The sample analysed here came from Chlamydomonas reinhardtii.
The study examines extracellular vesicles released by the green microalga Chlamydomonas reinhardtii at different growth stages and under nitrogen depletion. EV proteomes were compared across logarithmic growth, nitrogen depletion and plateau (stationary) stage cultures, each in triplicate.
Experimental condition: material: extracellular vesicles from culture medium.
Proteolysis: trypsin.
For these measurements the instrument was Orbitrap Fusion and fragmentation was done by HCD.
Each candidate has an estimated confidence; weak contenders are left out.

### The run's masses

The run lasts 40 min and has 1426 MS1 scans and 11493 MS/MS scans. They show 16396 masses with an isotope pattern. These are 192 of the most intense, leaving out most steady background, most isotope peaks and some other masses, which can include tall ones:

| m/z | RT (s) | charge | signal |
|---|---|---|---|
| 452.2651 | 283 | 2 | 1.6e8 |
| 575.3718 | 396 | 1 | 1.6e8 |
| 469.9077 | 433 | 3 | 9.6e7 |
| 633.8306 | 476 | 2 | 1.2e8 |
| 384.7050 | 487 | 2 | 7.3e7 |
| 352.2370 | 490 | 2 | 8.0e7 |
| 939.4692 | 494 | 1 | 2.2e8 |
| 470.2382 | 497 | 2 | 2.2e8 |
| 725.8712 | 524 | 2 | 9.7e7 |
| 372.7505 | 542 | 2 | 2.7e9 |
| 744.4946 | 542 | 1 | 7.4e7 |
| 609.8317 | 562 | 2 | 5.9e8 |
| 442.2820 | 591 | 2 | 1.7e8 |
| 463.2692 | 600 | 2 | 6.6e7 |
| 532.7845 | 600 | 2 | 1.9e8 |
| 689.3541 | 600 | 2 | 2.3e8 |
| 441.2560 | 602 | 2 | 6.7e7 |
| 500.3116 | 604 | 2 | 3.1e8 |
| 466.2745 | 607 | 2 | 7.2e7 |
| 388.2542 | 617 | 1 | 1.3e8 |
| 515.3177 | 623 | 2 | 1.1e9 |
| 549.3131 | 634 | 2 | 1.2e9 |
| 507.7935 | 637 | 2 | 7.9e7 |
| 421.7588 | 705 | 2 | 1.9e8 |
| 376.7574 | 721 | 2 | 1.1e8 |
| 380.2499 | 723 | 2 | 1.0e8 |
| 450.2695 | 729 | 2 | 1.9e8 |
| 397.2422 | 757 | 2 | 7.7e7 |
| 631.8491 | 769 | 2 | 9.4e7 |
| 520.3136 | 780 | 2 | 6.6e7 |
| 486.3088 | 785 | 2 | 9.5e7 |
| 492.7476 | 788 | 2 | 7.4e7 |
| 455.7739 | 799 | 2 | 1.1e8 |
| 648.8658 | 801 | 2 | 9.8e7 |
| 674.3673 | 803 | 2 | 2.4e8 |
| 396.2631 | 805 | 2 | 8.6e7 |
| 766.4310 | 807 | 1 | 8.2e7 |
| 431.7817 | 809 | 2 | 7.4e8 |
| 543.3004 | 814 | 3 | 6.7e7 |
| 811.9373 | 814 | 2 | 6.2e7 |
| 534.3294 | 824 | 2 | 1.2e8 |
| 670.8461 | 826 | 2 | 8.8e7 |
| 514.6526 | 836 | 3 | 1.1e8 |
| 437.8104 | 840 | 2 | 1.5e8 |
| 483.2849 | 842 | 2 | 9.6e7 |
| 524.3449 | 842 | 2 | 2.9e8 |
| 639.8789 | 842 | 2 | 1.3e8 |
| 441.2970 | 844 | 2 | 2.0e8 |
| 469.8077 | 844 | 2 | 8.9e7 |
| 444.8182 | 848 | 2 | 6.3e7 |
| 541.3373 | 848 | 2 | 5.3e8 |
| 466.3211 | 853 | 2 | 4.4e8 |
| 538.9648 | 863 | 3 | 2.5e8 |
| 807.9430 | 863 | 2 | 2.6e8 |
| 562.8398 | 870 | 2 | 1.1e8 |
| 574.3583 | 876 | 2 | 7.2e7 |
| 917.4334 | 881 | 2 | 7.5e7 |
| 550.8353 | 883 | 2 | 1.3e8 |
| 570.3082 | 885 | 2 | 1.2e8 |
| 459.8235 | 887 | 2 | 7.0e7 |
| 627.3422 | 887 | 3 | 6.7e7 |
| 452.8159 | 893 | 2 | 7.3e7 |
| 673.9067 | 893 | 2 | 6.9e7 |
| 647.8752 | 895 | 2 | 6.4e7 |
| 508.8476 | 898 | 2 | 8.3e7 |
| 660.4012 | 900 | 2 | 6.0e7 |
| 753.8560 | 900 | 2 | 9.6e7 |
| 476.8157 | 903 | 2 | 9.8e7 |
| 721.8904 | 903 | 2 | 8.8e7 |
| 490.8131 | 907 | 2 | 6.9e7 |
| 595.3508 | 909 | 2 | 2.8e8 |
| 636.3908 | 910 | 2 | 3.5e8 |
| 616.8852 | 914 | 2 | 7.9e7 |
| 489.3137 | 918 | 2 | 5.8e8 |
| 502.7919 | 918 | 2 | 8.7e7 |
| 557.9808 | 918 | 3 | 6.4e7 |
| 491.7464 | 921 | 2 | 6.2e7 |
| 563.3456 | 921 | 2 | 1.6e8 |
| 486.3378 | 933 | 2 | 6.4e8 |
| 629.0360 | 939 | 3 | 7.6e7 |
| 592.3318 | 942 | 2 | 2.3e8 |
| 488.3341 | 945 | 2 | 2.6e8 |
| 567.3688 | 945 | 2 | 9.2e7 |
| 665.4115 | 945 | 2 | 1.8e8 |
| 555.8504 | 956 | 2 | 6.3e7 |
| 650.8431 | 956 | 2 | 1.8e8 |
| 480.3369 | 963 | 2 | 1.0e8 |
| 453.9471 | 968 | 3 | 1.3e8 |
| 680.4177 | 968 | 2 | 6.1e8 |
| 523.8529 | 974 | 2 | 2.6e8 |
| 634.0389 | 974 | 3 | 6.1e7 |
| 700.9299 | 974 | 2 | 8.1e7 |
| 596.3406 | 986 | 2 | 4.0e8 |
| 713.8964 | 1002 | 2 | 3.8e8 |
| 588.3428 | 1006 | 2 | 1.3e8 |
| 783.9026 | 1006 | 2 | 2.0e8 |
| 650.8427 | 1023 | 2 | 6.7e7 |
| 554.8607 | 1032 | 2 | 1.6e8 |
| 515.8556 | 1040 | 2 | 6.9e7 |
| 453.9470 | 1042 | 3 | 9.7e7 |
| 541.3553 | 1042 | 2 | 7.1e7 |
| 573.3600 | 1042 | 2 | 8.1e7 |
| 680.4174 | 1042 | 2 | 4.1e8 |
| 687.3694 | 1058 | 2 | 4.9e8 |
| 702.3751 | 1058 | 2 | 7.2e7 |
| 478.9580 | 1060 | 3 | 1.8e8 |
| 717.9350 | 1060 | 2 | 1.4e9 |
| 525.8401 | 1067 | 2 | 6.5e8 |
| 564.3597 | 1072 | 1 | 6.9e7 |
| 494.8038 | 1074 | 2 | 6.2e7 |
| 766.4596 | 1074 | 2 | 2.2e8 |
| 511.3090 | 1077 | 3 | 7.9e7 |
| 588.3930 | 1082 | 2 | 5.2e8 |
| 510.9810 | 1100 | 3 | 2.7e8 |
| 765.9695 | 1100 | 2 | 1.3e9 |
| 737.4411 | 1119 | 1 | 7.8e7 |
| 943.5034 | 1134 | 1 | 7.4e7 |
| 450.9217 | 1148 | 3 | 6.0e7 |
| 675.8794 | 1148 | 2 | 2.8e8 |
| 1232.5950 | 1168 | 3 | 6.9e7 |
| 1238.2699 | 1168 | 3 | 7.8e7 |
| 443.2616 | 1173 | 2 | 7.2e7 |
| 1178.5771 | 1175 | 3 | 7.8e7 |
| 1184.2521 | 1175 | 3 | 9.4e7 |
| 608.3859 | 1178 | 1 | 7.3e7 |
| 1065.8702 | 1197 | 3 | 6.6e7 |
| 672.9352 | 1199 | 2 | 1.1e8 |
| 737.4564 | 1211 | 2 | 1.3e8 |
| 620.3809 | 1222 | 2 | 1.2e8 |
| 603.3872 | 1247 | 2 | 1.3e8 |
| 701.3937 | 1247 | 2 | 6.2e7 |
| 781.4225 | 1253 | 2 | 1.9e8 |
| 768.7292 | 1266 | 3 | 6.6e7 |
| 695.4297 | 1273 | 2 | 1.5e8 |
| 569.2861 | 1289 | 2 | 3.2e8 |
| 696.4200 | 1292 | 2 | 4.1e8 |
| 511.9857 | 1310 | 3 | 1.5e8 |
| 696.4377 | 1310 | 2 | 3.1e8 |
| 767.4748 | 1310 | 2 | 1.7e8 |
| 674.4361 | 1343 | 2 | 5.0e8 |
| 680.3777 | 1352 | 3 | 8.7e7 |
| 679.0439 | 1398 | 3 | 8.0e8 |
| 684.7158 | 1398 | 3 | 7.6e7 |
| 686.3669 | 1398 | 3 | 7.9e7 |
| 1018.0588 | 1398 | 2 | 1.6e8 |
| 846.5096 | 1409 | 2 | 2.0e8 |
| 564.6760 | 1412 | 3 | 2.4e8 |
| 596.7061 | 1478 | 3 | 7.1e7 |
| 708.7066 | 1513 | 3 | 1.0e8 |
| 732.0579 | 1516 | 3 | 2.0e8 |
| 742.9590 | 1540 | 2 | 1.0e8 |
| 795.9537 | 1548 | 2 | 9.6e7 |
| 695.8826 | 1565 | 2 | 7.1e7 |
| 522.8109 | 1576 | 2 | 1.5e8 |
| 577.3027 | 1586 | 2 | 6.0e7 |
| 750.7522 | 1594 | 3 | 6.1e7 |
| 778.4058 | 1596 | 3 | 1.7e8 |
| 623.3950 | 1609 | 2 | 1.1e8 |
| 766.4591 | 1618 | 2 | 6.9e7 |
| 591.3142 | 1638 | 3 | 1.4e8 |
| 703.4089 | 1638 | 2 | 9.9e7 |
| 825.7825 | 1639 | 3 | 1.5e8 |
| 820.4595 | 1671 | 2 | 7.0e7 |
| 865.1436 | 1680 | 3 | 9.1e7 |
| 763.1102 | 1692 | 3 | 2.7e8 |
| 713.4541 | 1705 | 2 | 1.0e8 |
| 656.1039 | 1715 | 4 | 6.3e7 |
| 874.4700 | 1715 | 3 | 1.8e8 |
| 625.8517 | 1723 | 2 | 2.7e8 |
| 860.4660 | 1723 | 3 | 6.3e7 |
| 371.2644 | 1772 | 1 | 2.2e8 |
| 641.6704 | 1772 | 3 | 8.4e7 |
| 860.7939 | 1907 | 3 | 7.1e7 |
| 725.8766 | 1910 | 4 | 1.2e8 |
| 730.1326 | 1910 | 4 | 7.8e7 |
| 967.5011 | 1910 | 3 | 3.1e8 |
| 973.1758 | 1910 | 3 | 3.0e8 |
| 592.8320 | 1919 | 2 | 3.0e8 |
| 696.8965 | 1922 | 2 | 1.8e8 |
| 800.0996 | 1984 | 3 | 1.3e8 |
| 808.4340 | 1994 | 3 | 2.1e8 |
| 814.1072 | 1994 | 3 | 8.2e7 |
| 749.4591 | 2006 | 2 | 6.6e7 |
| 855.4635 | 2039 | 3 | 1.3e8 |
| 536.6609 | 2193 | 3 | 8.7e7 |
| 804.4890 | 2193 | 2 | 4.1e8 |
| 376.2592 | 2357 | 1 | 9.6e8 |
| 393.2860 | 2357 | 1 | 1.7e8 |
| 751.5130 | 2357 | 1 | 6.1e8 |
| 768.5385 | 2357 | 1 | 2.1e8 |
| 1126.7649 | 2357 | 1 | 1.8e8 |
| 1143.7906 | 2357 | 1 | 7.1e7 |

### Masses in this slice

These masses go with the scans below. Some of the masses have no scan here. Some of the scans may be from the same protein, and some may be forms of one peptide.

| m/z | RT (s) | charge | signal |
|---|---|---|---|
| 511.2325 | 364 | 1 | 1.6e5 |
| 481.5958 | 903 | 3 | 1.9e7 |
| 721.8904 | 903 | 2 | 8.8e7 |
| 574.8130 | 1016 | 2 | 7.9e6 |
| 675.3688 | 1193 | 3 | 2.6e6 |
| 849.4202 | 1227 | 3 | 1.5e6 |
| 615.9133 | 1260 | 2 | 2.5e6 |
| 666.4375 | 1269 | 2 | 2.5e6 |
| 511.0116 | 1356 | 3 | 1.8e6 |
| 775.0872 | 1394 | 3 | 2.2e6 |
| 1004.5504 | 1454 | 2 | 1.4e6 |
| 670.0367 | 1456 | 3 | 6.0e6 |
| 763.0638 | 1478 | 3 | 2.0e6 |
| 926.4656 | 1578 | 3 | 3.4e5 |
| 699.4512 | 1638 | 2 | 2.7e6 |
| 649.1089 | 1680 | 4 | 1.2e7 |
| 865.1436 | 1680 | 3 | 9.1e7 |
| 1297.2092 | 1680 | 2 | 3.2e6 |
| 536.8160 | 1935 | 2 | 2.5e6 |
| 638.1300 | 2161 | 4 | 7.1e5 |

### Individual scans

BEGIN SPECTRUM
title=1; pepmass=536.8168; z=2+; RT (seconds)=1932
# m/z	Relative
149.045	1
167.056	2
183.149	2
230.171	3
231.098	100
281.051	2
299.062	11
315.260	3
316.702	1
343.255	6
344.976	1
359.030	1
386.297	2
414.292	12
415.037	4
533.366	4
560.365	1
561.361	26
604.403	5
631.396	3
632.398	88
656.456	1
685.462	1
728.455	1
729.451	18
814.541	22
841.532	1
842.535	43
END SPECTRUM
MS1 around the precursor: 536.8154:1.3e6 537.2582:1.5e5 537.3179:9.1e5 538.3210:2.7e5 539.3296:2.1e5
Proposed sequence: (tmt)-LAFAPLPD (confidence 0.99)
From: Uncharacterized protein (CHLRE_09g392867v5, A0A2K3DCH9)
Peak assignments: whole tag 230.17 | y2 231.10 | a1 315.26 | b1 343.26 | a2 386.30 | b2 414.29 | a3 533.37 | b3 561.36 | a4 604.40 | b4 632.40 | b5 729.45 | a6 814.54 | b6 842.54

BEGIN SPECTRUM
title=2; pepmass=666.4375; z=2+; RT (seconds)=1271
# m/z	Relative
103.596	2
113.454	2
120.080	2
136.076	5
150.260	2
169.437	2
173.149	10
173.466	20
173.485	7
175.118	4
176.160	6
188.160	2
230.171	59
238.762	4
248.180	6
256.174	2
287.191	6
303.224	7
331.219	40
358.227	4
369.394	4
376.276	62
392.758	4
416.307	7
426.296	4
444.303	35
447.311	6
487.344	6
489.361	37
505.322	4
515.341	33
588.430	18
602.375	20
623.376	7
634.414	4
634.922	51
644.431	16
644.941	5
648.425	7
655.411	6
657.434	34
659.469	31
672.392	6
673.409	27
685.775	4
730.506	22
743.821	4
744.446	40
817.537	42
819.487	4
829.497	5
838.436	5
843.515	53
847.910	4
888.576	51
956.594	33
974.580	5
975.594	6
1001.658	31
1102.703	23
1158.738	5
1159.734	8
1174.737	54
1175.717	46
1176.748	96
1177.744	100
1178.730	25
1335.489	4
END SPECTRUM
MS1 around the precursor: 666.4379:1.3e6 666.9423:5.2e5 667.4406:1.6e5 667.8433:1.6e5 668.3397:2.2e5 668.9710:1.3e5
Proposed sequence: (tmt)-TIASAAVIK(tmt) (confidence 0.99)
From: Uncharacterized protein (CHLRE_09g392867v5, A0A2K3DCH9)
Peak assignments: whole tag 230.17 | a1 303.22 | b1 331.22 | y1 376.28 | a2 416.31 | b2-H2O 426.30 | b2 444.30 | a3 487.34 | y2 489.36 | b3 515.34 | y3 588.43 | b4 602.38 | precursor-H2O++ 657.43 | y4 659.47 | b5 673.41 | y5 730.51 | b6 744.45 | y6 817.54 | b7 843.52 | y7 888.58 | b8 956.59 | y8 1001.66

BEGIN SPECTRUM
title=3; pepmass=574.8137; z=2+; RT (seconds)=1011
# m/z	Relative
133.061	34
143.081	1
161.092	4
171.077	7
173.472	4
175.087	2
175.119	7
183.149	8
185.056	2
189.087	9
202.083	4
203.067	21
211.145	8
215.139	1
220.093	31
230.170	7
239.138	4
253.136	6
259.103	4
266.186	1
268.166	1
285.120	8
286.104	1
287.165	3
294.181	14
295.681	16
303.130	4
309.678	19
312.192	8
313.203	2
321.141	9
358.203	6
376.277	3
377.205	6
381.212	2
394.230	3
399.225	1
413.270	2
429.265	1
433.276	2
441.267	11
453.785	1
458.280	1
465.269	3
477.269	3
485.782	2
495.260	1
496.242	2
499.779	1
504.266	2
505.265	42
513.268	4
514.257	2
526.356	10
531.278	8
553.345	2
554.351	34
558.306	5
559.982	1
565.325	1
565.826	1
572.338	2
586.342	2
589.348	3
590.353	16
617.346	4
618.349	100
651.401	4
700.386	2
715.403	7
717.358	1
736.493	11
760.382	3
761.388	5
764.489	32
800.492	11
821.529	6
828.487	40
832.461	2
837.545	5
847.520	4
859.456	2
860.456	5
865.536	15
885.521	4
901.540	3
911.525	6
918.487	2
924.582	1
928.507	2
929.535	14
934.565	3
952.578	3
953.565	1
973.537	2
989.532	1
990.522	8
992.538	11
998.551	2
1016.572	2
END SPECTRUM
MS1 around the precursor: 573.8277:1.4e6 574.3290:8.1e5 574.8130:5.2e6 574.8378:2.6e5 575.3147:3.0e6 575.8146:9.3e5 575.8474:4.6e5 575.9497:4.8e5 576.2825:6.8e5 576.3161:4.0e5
Proposed sequence: (tmt)-M(ox)QLPLTSN (confidence 0.99)
From: Uncharacterized protein (CHLRE_09g392867v5, A0A2K3DCH9)
Peak assignments: y1 133.06 | internal TS-CO 161.09 | internal TS-H2O 171.08 | internal LP-CO 183.15 | internal TS 189.09 | y2-H2O 202.08 | y2-NH3 203.07 | internal LP 211.15 | internal LT 215.14 | y2 220.09 | whole tag 230.17 | internal PLT-H2O 294.18 | y3-H2O 303.13 | internal PLT 312.19 | y3 321.14 | b1 377.21 | internal PLTS 399.23 | b2-CH4SO 441.27 | a2 477.27 | b2 505.27 | y5-H2O 513.27 | y5-NH3 514.26 | y5 531.28 | b3-CH4SO 554.35 | a3 590.35 | b3 618.35 | b4-CH4SO 651.40 | b4 715.40 | b5-CH4SO 764.49 | a5 800.49 | b5 828.49 | b6-CH4SO 865.54 | a6 901.54 | b6-H2O 911.53 | b6 929.54 | b7-H2O 998.55 | b7 1016.57

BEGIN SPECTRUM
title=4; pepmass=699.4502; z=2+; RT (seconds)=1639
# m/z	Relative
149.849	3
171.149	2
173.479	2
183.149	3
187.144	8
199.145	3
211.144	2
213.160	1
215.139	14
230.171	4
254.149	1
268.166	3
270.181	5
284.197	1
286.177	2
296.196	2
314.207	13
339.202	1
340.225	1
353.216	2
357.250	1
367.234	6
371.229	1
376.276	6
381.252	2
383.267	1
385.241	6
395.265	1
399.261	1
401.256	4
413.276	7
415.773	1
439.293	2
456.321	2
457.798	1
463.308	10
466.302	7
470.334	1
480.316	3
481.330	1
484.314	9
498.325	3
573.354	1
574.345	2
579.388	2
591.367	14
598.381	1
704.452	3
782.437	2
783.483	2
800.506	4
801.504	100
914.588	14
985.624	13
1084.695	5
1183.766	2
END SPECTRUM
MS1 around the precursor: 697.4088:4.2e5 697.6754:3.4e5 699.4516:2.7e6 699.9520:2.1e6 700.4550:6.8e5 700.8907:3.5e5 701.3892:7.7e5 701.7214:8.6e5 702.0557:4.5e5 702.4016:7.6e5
Proposed sequence: TIVVALPIQSK(tmt) (confidence 0.99)
From: Uncharacterized protein (CHLRE_09g392867v5, A0A2K3DCH9)
Peak assignments: internal VV-CO 171.15 | internal LP-CO 183.15 | a2 187.14 | internal VV 199.15 | internal LP 211.14 | internal IV 213.16 | b2 215.14 | whole tag 230.17 | internal VVA 270.18 | internal VAL 284.20 | b3-H2O 296.20 | b3 314.21 | internal PIQ 339.20 | y1 376.28 | internal VALP 381.25 | internal IVVA 383.27 | b4-H2O 395.27 | y5++ 401.26 | b4 413.28 | a5 456.32 | y6++ 457.80 | y2 463.31 | b5-H2O 466.30 | b5 484.31 | y3-H2O 573.35 | y3-NH3 574.35 | b6-H2O 579.39 | y3 591.37 | y4 704.45 | y5 801.50 | y6 914.59 | y7 985.62 | y8 1084.70 | y9 1183.77

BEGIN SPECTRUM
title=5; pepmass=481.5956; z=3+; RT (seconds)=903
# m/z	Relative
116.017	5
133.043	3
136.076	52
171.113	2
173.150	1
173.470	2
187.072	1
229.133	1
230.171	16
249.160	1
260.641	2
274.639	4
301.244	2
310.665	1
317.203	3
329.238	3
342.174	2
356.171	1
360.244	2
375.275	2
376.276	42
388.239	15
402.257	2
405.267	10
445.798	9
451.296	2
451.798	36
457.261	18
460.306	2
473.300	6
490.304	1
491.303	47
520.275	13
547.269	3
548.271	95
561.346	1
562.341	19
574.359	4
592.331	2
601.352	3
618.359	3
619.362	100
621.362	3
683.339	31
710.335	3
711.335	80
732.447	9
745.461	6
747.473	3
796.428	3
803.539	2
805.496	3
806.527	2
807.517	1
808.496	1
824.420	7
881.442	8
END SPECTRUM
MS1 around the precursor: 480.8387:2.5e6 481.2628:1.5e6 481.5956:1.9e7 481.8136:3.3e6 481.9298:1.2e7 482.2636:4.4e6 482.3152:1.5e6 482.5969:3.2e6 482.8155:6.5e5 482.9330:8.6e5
Proposed sequence: (tmt)-SAC(cam)YLGADK(tmt) (confidence 0.99)
From: Uncharacterized protein (CHLRE_09g392867v5, A0A2K3DCH9)
Peak assignments: immonium C(cam) 133.04 | immonium Y 136.08 | internal LG 171.11 | internal AD 187.07 | whole tag 230.17 | b1 317.20 | a2 360.24 | y1 376.28 | b2 388.24 | y2 491.30 | a3 520.28 | b3 548.27 | y3 562.34 | y4-H2O 601.35 | y4 619.36 | a4 683.34 | b4 711.34 | y5 732.45 | a5 796.43 | b5 824.42 | b6 881.44

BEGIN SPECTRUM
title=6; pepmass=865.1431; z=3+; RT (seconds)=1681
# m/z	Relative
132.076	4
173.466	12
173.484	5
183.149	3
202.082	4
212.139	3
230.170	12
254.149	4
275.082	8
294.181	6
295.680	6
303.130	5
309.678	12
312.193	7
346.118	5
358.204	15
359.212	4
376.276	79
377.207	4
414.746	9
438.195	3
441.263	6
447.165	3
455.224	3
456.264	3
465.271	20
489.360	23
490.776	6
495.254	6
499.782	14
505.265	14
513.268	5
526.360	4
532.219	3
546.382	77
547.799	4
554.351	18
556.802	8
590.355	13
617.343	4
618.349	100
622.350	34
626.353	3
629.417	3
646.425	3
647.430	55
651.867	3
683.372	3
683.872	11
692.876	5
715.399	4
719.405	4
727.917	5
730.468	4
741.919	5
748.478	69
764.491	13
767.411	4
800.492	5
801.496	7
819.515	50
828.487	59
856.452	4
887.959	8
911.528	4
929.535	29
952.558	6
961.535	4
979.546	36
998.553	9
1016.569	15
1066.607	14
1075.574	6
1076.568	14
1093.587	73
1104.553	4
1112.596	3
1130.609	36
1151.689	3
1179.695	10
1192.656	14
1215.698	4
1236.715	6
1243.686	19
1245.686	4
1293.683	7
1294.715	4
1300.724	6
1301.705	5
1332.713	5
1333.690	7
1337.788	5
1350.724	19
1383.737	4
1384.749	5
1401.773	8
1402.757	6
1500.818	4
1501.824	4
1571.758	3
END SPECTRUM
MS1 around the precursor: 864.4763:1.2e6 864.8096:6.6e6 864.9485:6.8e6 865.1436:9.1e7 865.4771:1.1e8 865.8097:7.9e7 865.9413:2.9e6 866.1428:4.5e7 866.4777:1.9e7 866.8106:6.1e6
Against scan 3, this peptide measures about 1444.79 Da heavier. Shared peaks include scan 3's b1, b2, b3, b4, b5, b6 and b7.
Proposed sequence: (tmt)-M(ox)QLPLTSNLGTVNC(cam)ATTGIK(tmt) (confidence 0.99)
From: Uncharacterized protein (CHLRE_09g392867v5, A0A2K3DCH9)
Peak assignments: internal SN 202.08 | whole tag 230.17 | internal NC(cam) 275.08 | internal PLT-H2O 294.18 | internal TSN 303.13 | internal PLT 312.19 | internal NC(cam)A 346.12 | y1 376.28 | b1 377.21 | b2-CH4SO 441.26 | internal NC(cam)AT 447.17 | y2 489.36 | b2 505.27 | internal PLTSN 513.27 | y3 546.38 | b3-CH4SO 554.35 | a3 590.36 | b3 618.35 | internal PLTSNL 626.35 | y4-H2O 629.42 | y4 647.43 | b4 715.40 | y5-H2O 730.47 | y5 748.48 | b5-CH4SO 764.49 | a5 800.49 | y6-H2O 801.50 | y6 819.52 | b5 828.49 | b6-H2O 911.53 | b6 929.54 | y7-H2O 961.54 | y7 979.55 | b7-H2O 998.55 | b7 1016.57 | b8-CH4SO 1066.61 | y8-H2O 1075.57 | y8-NH3 1076.57 | y8 1093.59 | b8-H2O 1112.60 | b8 1130.61 | b9-CH4SO 1179.70 | y9 1192.66 | a9 1215.70 | b10-CH4SO 1236.72 | b9 1243.69 | b10 1300.72 | y11-H2O 1332.71 | y11-NH3 1333.69 | y11 1350.72 | b11 1401.77 | b12 1500.82 | b12 M+1 1501.82

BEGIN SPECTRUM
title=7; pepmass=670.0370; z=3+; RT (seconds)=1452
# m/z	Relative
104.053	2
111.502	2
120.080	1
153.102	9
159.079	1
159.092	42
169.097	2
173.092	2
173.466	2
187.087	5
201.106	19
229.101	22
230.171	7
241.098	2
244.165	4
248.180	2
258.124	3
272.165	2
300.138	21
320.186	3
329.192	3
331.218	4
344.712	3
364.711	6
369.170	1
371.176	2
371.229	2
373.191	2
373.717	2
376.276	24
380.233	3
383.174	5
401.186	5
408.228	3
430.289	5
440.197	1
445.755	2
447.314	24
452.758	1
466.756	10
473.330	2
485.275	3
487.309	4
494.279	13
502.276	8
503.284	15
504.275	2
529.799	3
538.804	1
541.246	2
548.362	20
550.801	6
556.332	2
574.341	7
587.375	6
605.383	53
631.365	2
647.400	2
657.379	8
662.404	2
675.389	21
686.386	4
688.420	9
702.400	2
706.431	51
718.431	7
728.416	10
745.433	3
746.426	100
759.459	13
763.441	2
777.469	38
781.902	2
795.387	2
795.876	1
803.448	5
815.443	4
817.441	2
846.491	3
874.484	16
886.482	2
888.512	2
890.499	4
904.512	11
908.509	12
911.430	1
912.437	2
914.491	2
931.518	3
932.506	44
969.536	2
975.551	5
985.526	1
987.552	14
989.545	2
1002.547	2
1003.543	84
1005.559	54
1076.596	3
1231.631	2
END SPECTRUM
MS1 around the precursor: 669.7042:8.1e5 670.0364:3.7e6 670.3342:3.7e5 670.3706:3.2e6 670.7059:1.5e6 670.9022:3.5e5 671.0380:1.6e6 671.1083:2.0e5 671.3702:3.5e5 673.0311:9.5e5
Proposed sequence: (tmt)-TVGSTAWAPMATGTAK(tmt) (confidence 0.99)
From: Uncharacterized protein (CHLRE_09g392867v5, A0A2K3DCH9)
Peak assignments: immonium M 104.05 | immonium W 159.09 | internal AP 169.10 | internal TA 173.09 | internal PM-CO 201.11 | internal PM 229.10 | whole tag 230.17 | internal AW 258.12 | internal APM 300.14 | b1 331.22 | y5-H2O++ 344.71 | internal APMA 371.18 | y1 376.28 | y6-H2O++ 380.23 | internal PMAT 401.19 | b2 430.29 | y7-H2O++ 445.76 | y2 447.31 | b3 487.31 | y8-H2O++ 494.28 | y8++ 503.28 | y9-H2O++ 529.80 | y9++ 538.80 | y3 548.36 | b4-H2O 556.33 | b4 574.34 | y4-H2O 587.38 | y4 605.38 | b5-H2O 657.38 | b5 675.39 | y5-H2O 688.42 | y5 706.43 | a6 718.43 | b6-H2O 728.42 | b6 746.43 | y6-H2O 759.46 | y6 777.47 | y7-H2O 890.50 | a7 904.51 | y7 908.51 | b7-H2O 914.49 | b7 932.51 | a8 975.55 | b8-H2O 985.53 | y8-H2O 987.55 | b8 1003.54 | y8 1005.56 | y9 1076.60 | b10 1231.63

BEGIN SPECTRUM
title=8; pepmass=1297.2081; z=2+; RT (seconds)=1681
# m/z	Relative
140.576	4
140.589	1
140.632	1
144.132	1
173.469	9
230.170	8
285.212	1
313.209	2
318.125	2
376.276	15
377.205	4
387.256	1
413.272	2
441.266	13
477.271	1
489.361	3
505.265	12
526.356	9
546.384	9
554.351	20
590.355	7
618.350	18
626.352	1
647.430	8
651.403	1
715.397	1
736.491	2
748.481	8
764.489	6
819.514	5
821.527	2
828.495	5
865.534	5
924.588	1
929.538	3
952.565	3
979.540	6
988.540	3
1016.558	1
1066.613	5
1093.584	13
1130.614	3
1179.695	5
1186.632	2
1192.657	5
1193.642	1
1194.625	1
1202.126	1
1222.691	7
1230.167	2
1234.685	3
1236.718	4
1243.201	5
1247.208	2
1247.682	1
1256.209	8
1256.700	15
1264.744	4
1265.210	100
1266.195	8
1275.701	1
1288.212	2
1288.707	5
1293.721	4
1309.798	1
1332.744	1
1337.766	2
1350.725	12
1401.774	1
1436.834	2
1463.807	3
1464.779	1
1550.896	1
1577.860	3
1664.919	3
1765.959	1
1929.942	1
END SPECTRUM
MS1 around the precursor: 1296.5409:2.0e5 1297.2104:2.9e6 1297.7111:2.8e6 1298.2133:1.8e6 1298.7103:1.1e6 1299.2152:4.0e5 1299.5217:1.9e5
Same neutral mass as scan 6, in a different charge state and at about the same time. Shared peaks include that scan's y3, y4, y5, y6, y7, y8, y9 and y11.
Proposed sequence: (tmt)-M(ox)QLPLTSNLGTVNC(cam)ATTGIK(tmt) (confidence 0.99)
From: Uncharacterized protein (CHLRE_09g392867v5, A0A2K3DCH9)
Peak assignments: whole tag 230.17 | y1 376.28 | b1 377.21 | b2-CH4SO 441.27 | a2 477.27 | y2 489.36 | b2 505.27 | y3 546.38 | b3-CH4SO 554.35 | a3 590.36 | b3 618.35 | internal PLTSNL 626.35 | y4 647.43 | b4-CH4SO 651.40 | b4 715.40 | y5 748.48 | b5-CH4SO 764.49 | y6 819.51 | b5 828.50 | b6-CH4SO 865.53 | b6 929.54 | b7-CH4SO 952.57 | y7 979.54 | y17++ 988.54 | b7 1016.56 | b8-CH4SO 1066.61 | y8 1093.58 | b8 1130.61 | b9-CH4SO 1179.70 | y9 1192.66 | b10-CH4SO 1236.72 | precursor-CH4SO++ 1265.21 | y10-H2O 1275.70 | precursor-H2O++ 1288.21 | precursor-NH3++ 1288.71 | y10 1293.72 | b11-CH4SO 1337.77 | y11 1350.73 | b11 1401.77 | b12-CH4SO 1436.83 | y12 1463.81 | y13 1577.86 | y15 1765.96 | b16-NH3 1929.94

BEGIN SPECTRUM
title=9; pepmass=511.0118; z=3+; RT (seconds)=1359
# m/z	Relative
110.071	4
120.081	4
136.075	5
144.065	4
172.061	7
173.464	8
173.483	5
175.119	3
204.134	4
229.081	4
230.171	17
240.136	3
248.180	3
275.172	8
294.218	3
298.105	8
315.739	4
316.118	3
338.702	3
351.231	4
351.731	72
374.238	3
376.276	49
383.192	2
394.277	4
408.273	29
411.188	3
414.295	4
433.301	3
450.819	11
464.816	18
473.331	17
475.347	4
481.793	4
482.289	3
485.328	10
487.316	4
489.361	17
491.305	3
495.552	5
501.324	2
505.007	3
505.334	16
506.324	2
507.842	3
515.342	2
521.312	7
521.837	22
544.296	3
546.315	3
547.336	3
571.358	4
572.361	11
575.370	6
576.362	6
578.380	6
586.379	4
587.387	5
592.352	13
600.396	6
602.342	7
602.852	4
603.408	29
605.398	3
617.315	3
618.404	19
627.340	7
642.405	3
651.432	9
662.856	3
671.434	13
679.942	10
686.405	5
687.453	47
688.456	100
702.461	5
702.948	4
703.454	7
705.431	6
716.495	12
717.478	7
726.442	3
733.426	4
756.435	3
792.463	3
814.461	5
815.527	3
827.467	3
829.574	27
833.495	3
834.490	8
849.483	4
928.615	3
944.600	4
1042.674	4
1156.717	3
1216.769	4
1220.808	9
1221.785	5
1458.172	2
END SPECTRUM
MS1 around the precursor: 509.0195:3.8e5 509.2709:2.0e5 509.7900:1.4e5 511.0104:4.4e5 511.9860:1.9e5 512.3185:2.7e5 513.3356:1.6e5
Proposed sequence: (tmt)-K(tmt)DLINIK(tmt) (confidence 0.99)
From: Uncharacterized protein (CHLRE_09g392867v5, A0A2K3DCH9)
Peak assignments: whole tag 230.17 | b1++ 294.22 | b2++ 351.73 | y1 376.28 | b3++ 408.27 | b4++ 464.82 | y2 489.36 | precursor-H2O+++ 505.01 | precursor-NH3+++ 505.33 | b5++ 521.84 | b6++ 578.38 | y3-NH3 586.38 | y3 603.41 | b2 702.46 | y4 716.50 | y5 829.57 | y6 944.60 | b5 1042.67

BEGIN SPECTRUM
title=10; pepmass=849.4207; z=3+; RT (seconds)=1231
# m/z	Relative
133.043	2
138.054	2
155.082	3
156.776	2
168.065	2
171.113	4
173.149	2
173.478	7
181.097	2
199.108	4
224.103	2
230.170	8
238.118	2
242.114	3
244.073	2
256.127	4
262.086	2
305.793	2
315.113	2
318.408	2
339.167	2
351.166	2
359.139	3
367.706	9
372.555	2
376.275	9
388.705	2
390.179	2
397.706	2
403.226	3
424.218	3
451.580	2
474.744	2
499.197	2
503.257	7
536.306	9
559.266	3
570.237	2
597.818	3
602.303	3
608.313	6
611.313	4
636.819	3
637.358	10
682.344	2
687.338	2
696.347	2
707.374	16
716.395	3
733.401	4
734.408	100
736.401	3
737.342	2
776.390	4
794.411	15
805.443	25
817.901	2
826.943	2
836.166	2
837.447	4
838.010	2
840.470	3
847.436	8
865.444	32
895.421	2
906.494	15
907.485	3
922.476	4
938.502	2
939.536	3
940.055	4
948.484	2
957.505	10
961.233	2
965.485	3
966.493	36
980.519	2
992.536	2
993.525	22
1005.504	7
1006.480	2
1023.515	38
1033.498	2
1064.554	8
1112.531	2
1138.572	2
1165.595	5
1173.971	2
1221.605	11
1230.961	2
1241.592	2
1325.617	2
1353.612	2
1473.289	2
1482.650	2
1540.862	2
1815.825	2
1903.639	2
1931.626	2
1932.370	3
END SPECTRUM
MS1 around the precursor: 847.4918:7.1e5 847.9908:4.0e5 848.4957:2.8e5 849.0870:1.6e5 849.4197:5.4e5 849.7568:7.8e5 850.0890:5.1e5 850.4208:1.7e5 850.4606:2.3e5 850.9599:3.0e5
Proposed sequence: (tmt)-FAC(cam)VSATGPTC(cam)TASTAPTC(cam)K(tmt) (confidence 0.99)
From: Uncharacterized protein (CHLRE_09g392867v5, A0A2K3DCH9)
Peak assignments: immonium C(cam) 133.04 | internal GP 155.08 | internal PT-CO 171.11 | internal PT-H2O 181.10 | internal PT 199.11 | whole tag 230.17 | internal TGP-H2O 238.12 | internal TC(cam)-H2O 244.07 | internal TGP 256.13 | internal TC(cam) 262.09 | internal PTC(cam) 359.14 | y4++ 367.71 | y1 376.28 | y5++ 403.23 | y2 536.31 | b3 608.31 | y3 637.36 | b4 707.37 | y4-H2O 716.40 | y4 734.41 | b5-H2O 776.39 | b5 794.41 | y5 805.44 | a6 837.45 | b6-H2O 847.44 | b6 865.44 | y6 906.49 | a7 938.50 | b7-H2O 948.48 | b7 966.49 | y7 993.53 | b8-H2O 1005.50 | b8 1023.52 | y8 1064.55 | y9 1165.60 | b10 1221.61

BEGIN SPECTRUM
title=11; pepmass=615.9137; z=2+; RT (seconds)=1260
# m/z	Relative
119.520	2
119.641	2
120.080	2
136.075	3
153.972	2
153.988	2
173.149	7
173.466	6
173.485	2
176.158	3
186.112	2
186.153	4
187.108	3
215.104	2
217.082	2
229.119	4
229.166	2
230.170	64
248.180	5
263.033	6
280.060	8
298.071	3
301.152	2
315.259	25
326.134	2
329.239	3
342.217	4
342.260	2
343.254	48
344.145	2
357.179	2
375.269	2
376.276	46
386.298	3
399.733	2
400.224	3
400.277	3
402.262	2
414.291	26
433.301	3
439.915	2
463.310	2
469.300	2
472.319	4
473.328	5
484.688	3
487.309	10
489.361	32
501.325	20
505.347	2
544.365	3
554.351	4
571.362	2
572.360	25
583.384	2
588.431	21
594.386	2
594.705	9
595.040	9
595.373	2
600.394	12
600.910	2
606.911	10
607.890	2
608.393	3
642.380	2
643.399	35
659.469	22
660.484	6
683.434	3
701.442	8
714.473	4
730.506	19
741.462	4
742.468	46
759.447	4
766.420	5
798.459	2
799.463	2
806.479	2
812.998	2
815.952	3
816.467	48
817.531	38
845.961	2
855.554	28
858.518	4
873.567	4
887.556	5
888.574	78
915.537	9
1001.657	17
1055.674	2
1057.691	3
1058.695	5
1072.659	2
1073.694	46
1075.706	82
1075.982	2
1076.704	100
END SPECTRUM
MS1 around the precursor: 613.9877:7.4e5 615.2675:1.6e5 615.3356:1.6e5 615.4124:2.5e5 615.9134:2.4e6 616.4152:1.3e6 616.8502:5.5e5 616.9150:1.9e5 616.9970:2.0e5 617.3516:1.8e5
Compared with scan 2, this peptide measures about 101.05 Da lighter. Recurring here: that scan's y1, y2, y3, y4, y5, y6 and y7. Shifted by that mass: that scan's b2 to 343.25 (b1 here), b3 to 414.29 (b2 here), b4 to 501.33 (b3 here), b5 to 572.36 (b4 here), b6 to 643.40 (b5 here).
Proposed sequence: (tmt)-IASAAVIK(tmt) (confidence 0.99)
From: Uncharacterized protein (CHLRE_09g392867v5, A0A2K3DCH9)
Peak assignments: whole tag 230.17 | internal ASAA 301.15 | a1 315.26 | b1 343.25 | y1 376.28 | a2 386.30 | b2 414.29 | a3 473.33 | y2 489.36 | b3 501.33 | a4 544.37 | b4-H2O 554.35 | b4 572.36 | y3 588.43 | precursor-H2O++ 606.91 | b5 643.40 | y4 659.47 | a6 714.47 | y5 730.51 | b6 742.47 | y6 817.53 | b7 855.55 | y7 888.57

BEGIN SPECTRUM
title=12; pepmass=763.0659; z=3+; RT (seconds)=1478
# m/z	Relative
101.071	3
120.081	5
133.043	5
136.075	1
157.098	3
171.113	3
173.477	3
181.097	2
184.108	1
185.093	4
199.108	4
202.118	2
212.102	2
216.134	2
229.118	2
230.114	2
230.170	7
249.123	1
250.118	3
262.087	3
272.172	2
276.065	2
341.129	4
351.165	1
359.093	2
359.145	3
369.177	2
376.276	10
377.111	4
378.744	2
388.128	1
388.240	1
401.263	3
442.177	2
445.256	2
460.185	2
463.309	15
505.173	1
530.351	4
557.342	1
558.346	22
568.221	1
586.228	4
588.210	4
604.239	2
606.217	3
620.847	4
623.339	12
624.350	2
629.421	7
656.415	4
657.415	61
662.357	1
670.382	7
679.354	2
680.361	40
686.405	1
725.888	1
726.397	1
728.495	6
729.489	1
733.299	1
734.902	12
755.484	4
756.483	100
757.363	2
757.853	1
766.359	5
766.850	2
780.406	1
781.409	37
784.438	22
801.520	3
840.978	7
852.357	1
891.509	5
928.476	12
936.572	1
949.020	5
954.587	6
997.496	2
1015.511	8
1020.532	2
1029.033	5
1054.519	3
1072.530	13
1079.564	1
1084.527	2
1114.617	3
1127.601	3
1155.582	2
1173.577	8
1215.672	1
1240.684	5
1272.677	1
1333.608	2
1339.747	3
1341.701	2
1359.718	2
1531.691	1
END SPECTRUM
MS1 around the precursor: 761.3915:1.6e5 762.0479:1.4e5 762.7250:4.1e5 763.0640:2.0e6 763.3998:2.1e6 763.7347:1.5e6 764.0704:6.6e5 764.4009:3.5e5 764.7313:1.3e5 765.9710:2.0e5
Proposed sequence: (tmt)-GTGLVVPTC(cam)TGSFTGC(cam)SK(tmt) (confidence 0.99)
From: Uncharacterized protein (CHLRE_09g392867v5, A0A2K3DCH9)
Peak assignments: immonium F 120.08 | immonium C(cam) 133.04 | internal GL 171.11 | internal PT-H2O 181.10 | internal PT 199.11 | whole tag 230.17 | internal FT 249.12 | internal TC(cam) 262.09 | y1 376.28 | b2 388.24 | internal PTC(cam)T 460.19 | y2 463.31 | a4 530.35 | b4 558.35 | internal PTC(cam)TGS 604.24 | y3 623.34 | a5 629.42 | b5 657.42 | y4-H2O 662.36 | y4 680.36 | b6 756.48 | y12-NH3++ 757.85 | y12++ 766.36 | y5 781.41 | y6 928.48 | b8-H2O 936.57 | b8 954.59 | y7-H2O 997.50 | y7 1015.51 | y8-H2O 1054.52 | y8 1072.53 | b9 1114.62 | y9 1173.58 | b10 1215.67 | b11 1272.68 | y10 1333.61 | b12-H2O 1341.70 | b12 1359.72

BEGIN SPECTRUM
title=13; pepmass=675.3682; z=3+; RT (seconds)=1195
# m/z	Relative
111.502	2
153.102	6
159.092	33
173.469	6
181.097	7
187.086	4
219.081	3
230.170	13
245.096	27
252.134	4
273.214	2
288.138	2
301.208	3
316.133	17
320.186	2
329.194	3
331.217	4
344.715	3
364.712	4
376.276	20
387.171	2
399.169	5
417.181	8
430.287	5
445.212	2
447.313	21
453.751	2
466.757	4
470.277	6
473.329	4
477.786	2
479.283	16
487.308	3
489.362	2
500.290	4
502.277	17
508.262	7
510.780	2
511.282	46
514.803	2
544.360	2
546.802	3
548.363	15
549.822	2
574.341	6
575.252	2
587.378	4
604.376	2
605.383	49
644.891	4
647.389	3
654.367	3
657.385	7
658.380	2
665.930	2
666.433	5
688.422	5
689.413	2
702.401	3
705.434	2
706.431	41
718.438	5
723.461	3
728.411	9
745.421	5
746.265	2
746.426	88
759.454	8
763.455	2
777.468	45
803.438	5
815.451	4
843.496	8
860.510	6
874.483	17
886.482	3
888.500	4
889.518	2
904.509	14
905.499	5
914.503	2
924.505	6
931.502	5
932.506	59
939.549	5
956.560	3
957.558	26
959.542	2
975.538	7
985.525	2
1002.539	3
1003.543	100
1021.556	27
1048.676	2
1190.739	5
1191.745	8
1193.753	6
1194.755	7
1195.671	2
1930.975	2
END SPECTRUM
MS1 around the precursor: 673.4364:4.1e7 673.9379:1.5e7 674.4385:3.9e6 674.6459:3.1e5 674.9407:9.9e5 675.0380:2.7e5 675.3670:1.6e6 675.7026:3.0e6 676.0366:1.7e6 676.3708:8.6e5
Relative to scan 7, this peptide measures about 15.99 Da heavier. Shared peaks include that scan's b7, b8, y1, y2, y3, y4, y5 and y6. Shifted by that mass, divided by the ion's charge: that scan's y7 to 924.51, y8 to 1021.56, y8++ to 511.28, y9++ to 546.80.
Proposed sequence: (tmt)-TVGSTAWAPM(ox)ATGTAK(tmt) (confidence 0.98)
From: Uncharacterized protein (CHLRE_09g392867v5, A0A2K3DCH9)
Peak assignments: immonium W 159.09 | internal M(ox)A 219.08 | whole tag 230.17 | internal PM(ox) 245.10 | internal APM(ox) 316.13 | b1 331.22 | y5-H2O++ 344.72 | y1 376.28 | internal APM(ox)A 387.17 | internal PM(ox)AT 417.18 | b2 430.29 | y2 447.31 | y7-H2O++ 453.75 | y8-CH4SO++ 479.28 | b3 487.31 | y8-H2O++ 502.28 | y8++ 511.28 | y9-CH4SO++ 514.80 | y9++ 546.80 | y3 548.36 | b4 574.34 | internal PM(ox)ATGT 575.25 | y4-H2O 587.38 | y4 605.38 | y5-H2O 688.42 | y5 706.43 | b6-H2O 728.41 | b6 746.43 | y6-H2O 759.45 | y6 777.47 | y7-CH4SO 860.51 | a7 904.51 | b7-H2O 914.50 | y7 924.51 | b7 932.51 | y8-CH4SO 957.56 | b8-H2O 985.53 | b8 1003.54 | y8 1021.56

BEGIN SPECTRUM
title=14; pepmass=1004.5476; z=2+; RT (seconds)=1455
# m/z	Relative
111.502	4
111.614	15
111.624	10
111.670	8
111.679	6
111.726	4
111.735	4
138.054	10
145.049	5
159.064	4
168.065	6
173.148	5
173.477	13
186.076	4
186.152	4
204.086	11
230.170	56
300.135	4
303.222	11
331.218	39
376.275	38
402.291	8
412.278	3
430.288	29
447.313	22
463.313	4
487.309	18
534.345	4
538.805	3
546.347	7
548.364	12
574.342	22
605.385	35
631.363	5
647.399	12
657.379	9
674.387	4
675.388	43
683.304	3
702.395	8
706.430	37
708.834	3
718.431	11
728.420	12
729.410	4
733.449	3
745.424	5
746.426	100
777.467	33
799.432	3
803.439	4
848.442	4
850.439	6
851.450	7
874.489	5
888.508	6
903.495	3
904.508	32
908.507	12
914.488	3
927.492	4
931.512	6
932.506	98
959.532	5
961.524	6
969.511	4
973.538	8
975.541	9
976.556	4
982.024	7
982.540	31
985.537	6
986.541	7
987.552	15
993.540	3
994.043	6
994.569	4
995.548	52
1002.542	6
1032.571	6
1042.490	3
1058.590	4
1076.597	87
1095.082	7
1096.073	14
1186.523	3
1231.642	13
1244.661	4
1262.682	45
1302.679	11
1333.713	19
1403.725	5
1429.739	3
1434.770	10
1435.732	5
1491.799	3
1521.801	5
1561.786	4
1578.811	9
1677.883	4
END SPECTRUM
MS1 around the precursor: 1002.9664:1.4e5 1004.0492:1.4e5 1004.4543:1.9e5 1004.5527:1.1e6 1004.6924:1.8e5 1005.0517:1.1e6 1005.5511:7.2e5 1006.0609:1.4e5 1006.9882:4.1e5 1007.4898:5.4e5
Same neutral mass as scan 7, in a different charge state and at about the same time. The peaks in common include that scan's y2, y3, y4, y5, y6, y7, y9 and y9++.
Proposed sequence: (tmt)-TVGSTAWAPMATGTAK(tmt) (confidence 0.99)
From: Uncharacterized protein (CHLRE_09g392867v5, A0A2K3DCH9)
Peak assignments: whole tag 230.17 | a1 303.22 | b1 331.22 | y1 376.28 | a2 402.29 | b2-H2O 412.28 | b2 430.29 | y2 447.31 | b3 487.31 | y9++ 538.81 | a4 546.35 | y3 548.36 | b4 574.34 | y4 605.39 | b5-H2O 657.38 | b5 675.39 | y5 706.43 | a6 718.43 | b6-H2O 728.42 | b6 746.43 | y6 777.47 | a7 904.51 | y7 908.51 | b7-H2O 914.49 | b7 932.51 | b8-H2O 985.54 | b8-H2O M+1 986.54 | y8-H2O 987.55 | precursor-H2O++ 995.55 | y9-H2O 1058.59 | y9 1076.60 | b10 1231.64 | y10-H2O 1244.66 | y10 1262.68 | b11 1302.68 | y11 1333.71 | b12 1403.73 | y12 1434.77 | y13 1521.80 | b14 1561.79 | y14 1578.81 | y15 1677.88

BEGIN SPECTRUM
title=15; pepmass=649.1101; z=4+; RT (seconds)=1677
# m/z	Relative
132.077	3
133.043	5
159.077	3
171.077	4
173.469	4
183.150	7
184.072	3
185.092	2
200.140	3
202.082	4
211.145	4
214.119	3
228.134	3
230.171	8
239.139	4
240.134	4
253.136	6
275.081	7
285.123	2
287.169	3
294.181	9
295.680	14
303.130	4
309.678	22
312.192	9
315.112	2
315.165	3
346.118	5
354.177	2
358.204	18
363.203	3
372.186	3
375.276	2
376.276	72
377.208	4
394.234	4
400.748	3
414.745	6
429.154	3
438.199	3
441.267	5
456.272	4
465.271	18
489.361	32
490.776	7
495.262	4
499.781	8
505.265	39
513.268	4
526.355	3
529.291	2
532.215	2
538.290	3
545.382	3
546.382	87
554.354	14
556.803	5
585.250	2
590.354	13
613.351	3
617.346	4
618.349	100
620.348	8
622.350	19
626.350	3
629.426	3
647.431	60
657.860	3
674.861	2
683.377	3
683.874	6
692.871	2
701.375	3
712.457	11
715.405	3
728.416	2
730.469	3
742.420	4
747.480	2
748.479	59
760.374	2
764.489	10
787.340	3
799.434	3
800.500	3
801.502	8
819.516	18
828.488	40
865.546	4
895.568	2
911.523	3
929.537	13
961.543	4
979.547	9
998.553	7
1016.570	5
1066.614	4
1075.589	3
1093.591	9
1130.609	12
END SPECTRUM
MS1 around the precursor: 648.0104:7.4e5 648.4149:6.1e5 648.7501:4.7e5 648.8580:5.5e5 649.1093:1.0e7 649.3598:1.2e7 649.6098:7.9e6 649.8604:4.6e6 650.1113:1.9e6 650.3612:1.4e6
Same neutral mass as scan 6, in a different charge state and at about the same time. Recurring here: that scan's y1, y2, y3, y4, y5, y6, y7 and y8.
Proposed sequence: (tmt)-M(ox)QLPLTSNLGTVNC(cam)ATTGIK(tmt) (confidence 0.99)
From: Uncharacterized protein (CHLRE_09g392867v5, A0A2K3DCH9)
Peak assignments: immonium C(cam) 133.04 | internal GT 159.08 | internal LP-CO 183.15 | internal SN-H2O 184.07 | internal NL-CO 200.14 | internal SN 202.08 | internal LP 211.15 | internal VN 214.12 | internal NL 228.13 | whole tag 230.17 | internal NC(cam) 275.08 | internal TSN-H2O 285.12 | internal PLT-H2O 294.18 | internal TSN 303.13 | internal PLT 312.19 | internal SNL 315.17 | internal NC(cam)A 346.12 | internal SNLG 372.19 | y1 376.28 | b1 377.21 | b2-CH4SO 441.27 | y2 489.36 | b2 505.27 | internal PLTSN 513.27 | y8-H2O++ 538.29 | y3 546.38 | b3-CH4SO 554.35 | a3 590.35 | b3 618.35 | internal PLTSNL 626.35 | y4-H2O 629.43 | y4 647.43 | b4 715.41 | y5-H2O 730.47 | y5 748.48 | b5-CH4SO 764.49 | y6-H2O 801.50 | y6 819.52 | b5 828.49 | b6-H2O 911.52 | b6 929.54 | y7-H2O 961.54 | y7 979.55 | b7-H2O 998.55 | b7 1016.57 | b8-CH4SO 1066.61 | y8-H2O 1075.59 | y8 1093.59 | b8 1130.61

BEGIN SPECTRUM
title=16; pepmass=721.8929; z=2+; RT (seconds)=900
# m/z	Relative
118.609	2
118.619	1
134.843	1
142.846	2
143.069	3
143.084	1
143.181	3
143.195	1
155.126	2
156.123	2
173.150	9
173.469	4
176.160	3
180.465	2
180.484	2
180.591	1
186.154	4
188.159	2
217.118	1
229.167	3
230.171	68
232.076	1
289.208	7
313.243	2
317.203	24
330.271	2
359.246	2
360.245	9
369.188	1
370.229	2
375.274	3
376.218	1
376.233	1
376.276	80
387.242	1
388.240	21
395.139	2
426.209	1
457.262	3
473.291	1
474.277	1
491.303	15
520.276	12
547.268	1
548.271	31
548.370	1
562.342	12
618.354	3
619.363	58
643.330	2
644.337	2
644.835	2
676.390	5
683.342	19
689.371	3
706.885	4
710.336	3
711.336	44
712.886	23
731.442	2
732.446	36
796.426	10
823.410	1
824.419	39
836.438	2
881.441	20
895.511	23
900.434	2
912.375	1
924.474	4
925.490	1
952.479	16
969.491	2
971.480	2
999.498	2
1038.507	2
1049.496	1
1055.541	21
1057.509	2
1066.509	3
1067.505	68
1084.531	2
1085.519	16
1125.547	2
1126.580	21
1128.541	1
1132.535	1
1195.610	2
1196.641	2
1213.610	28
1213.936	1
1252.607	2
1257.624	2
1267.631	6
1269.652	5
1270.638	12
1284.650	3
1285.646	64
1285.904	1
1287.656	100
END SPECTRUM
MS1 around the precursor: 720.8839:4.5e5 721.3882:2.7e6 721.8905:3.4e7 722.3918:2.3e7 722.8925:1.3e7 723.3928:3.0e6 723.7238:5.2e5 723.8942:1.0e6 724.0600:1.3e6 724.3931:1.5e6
The same neutral mass as scan 5, at another charge and at about the same time. Shared peaks include that scan's b4, b5, b6, y1, y2, y3, y4 and y5.
Proposed sequence: (tmt)-SAC(cam)YLGADK(tmt) (confidence 0.99)
From: Uncharacterized protein (CHLRE_09g392867v5, A0A2K3DCH9)
Peak assignments: whole tag 230.17 | internal AC(cam) 232.08 | a1 289.21 | b1 317.20 | y1-NH3 359.25 | a2 360.25 | b2-H2O 370.23 | y1 376.28 | b2 388.24 | internal AC(cam)Y 395.14 | y2-H2O 473.29 | y2-NH3 474.28 | y2 491.30 | a3 520.28 | b3 548.27 | y3 562.34 | y4 619.36 | a4 683.34 | b4 711.34 | precursor-H2O++ 712.89 | y5 732.45 | a5 796.43 | b5 824.42 | b6 881.44 | y6 895.51 | b7 952.48 | y7-NH3 1038.51 | b8-H2O 1049.50 | y7 1055.54 | b8 1067.51 | y8 1126.58

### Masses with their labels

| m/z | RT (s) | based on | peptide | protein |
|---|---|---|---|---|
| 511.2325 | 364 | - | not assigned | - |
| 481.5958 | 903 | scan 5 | (tmt)-SAC(cam)YLGADK(tmt) | Uncharacterized protein (A0A2K3DCH9) |
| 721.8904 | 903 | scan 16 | (tmt)-SAC(cam)YLGADK(tmt) | Uncharacterized protein (A0A2K3DCH9) |
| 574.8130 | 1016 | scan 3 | (tmt)-M(ox)QLPLTSN | Uncharacterized protein (A0A2K3DCH9) |
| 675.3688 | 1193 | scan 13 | (tmt)-TVGSTAWAPM(ox)ATGTAK(tmt) | Uncharacterized protein (A0A2K3DCH9) |
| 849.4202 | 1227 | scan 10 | (tmt)-FAC(cam)VSATGPTC(cam)TASTAPTC(cam)K(tmt) | Uncharacterized protein (A0A2K3DCH9) |
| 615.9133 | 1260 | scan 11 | (tmt)-IASAAVIK(tmt) | Uncharacterized protein (A0A2K3DCH9) |
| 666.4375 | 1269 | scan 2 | (tmt)-TIASAAVIK(tmt) | Uncharacterized protein (A0A2K3DCH9) |
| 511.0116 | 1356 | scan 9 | (tmt)-K(tmt)DLINIK(tmt) | Uncharacterized protein (A0A2K3DCH9) |
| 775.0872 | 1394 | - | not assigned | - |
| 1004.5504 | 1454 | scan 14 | (tmt)-TVGSTAWAPMATGTAK(tmt) | Uncharacterized protein (A0A2K3DCH9) |
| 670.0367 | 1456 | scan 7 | (tmt)-TVGSTAWAPMATGTAK(tmt) | Uncharacterized protein (A0A2K3DCH9) |
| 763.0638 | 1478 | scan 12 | (tmt)-GTGLVVPTC(cam)TGSFTGC(cam)SK(tmt) | Uncharacterized protein (A0A2K3DCH9) |
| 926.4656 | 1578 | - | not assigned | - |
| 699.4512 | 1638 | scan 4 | TIVVALPIQSK(tmt) | Uncharacterized protein (A0A2K3DCH9) |
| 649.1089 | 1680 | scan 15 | (tmt)-M(ox)QLPLTSNLGTVNC(cam)ATTGIK(tmt) | Uncharacterized protein (A0A2K3DCH9) |
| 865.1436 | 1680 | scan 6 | (tmt)-M(ox)QLPLTSNLGTVNC(cam)ATTGIK(tmt) | Uncharacterized protein (A0A2K3DCH9) |
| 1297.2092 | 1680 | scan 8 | (tmt)-M(ox)QLPLTSNLGTVNC(cam)ATTGIK(tmt) | Uncharacterized protein (A0A2K3DCH9) |
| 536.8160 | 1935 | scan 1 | (tmt)-LAFAPLPD | Uncharacterized protein (A0A2K3DCH9) |
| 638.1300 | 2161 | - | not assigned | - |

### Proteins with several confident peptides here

- Scans 1, 2, 3, 4, 5, 6, 7, 8, 9, 10, 11, 12, 13, 14, 15 and 16: 11 peptides of Uncharacterized protein (CHLRE_09g392867v5, A0A2K3DCH9). These scans cover residues 1771-1786, 1908-1918, 2090-2109, 2126-2143, 2295-2303, 2326-2332, 2349-2356 and 2371-2399 of its 4389 residues.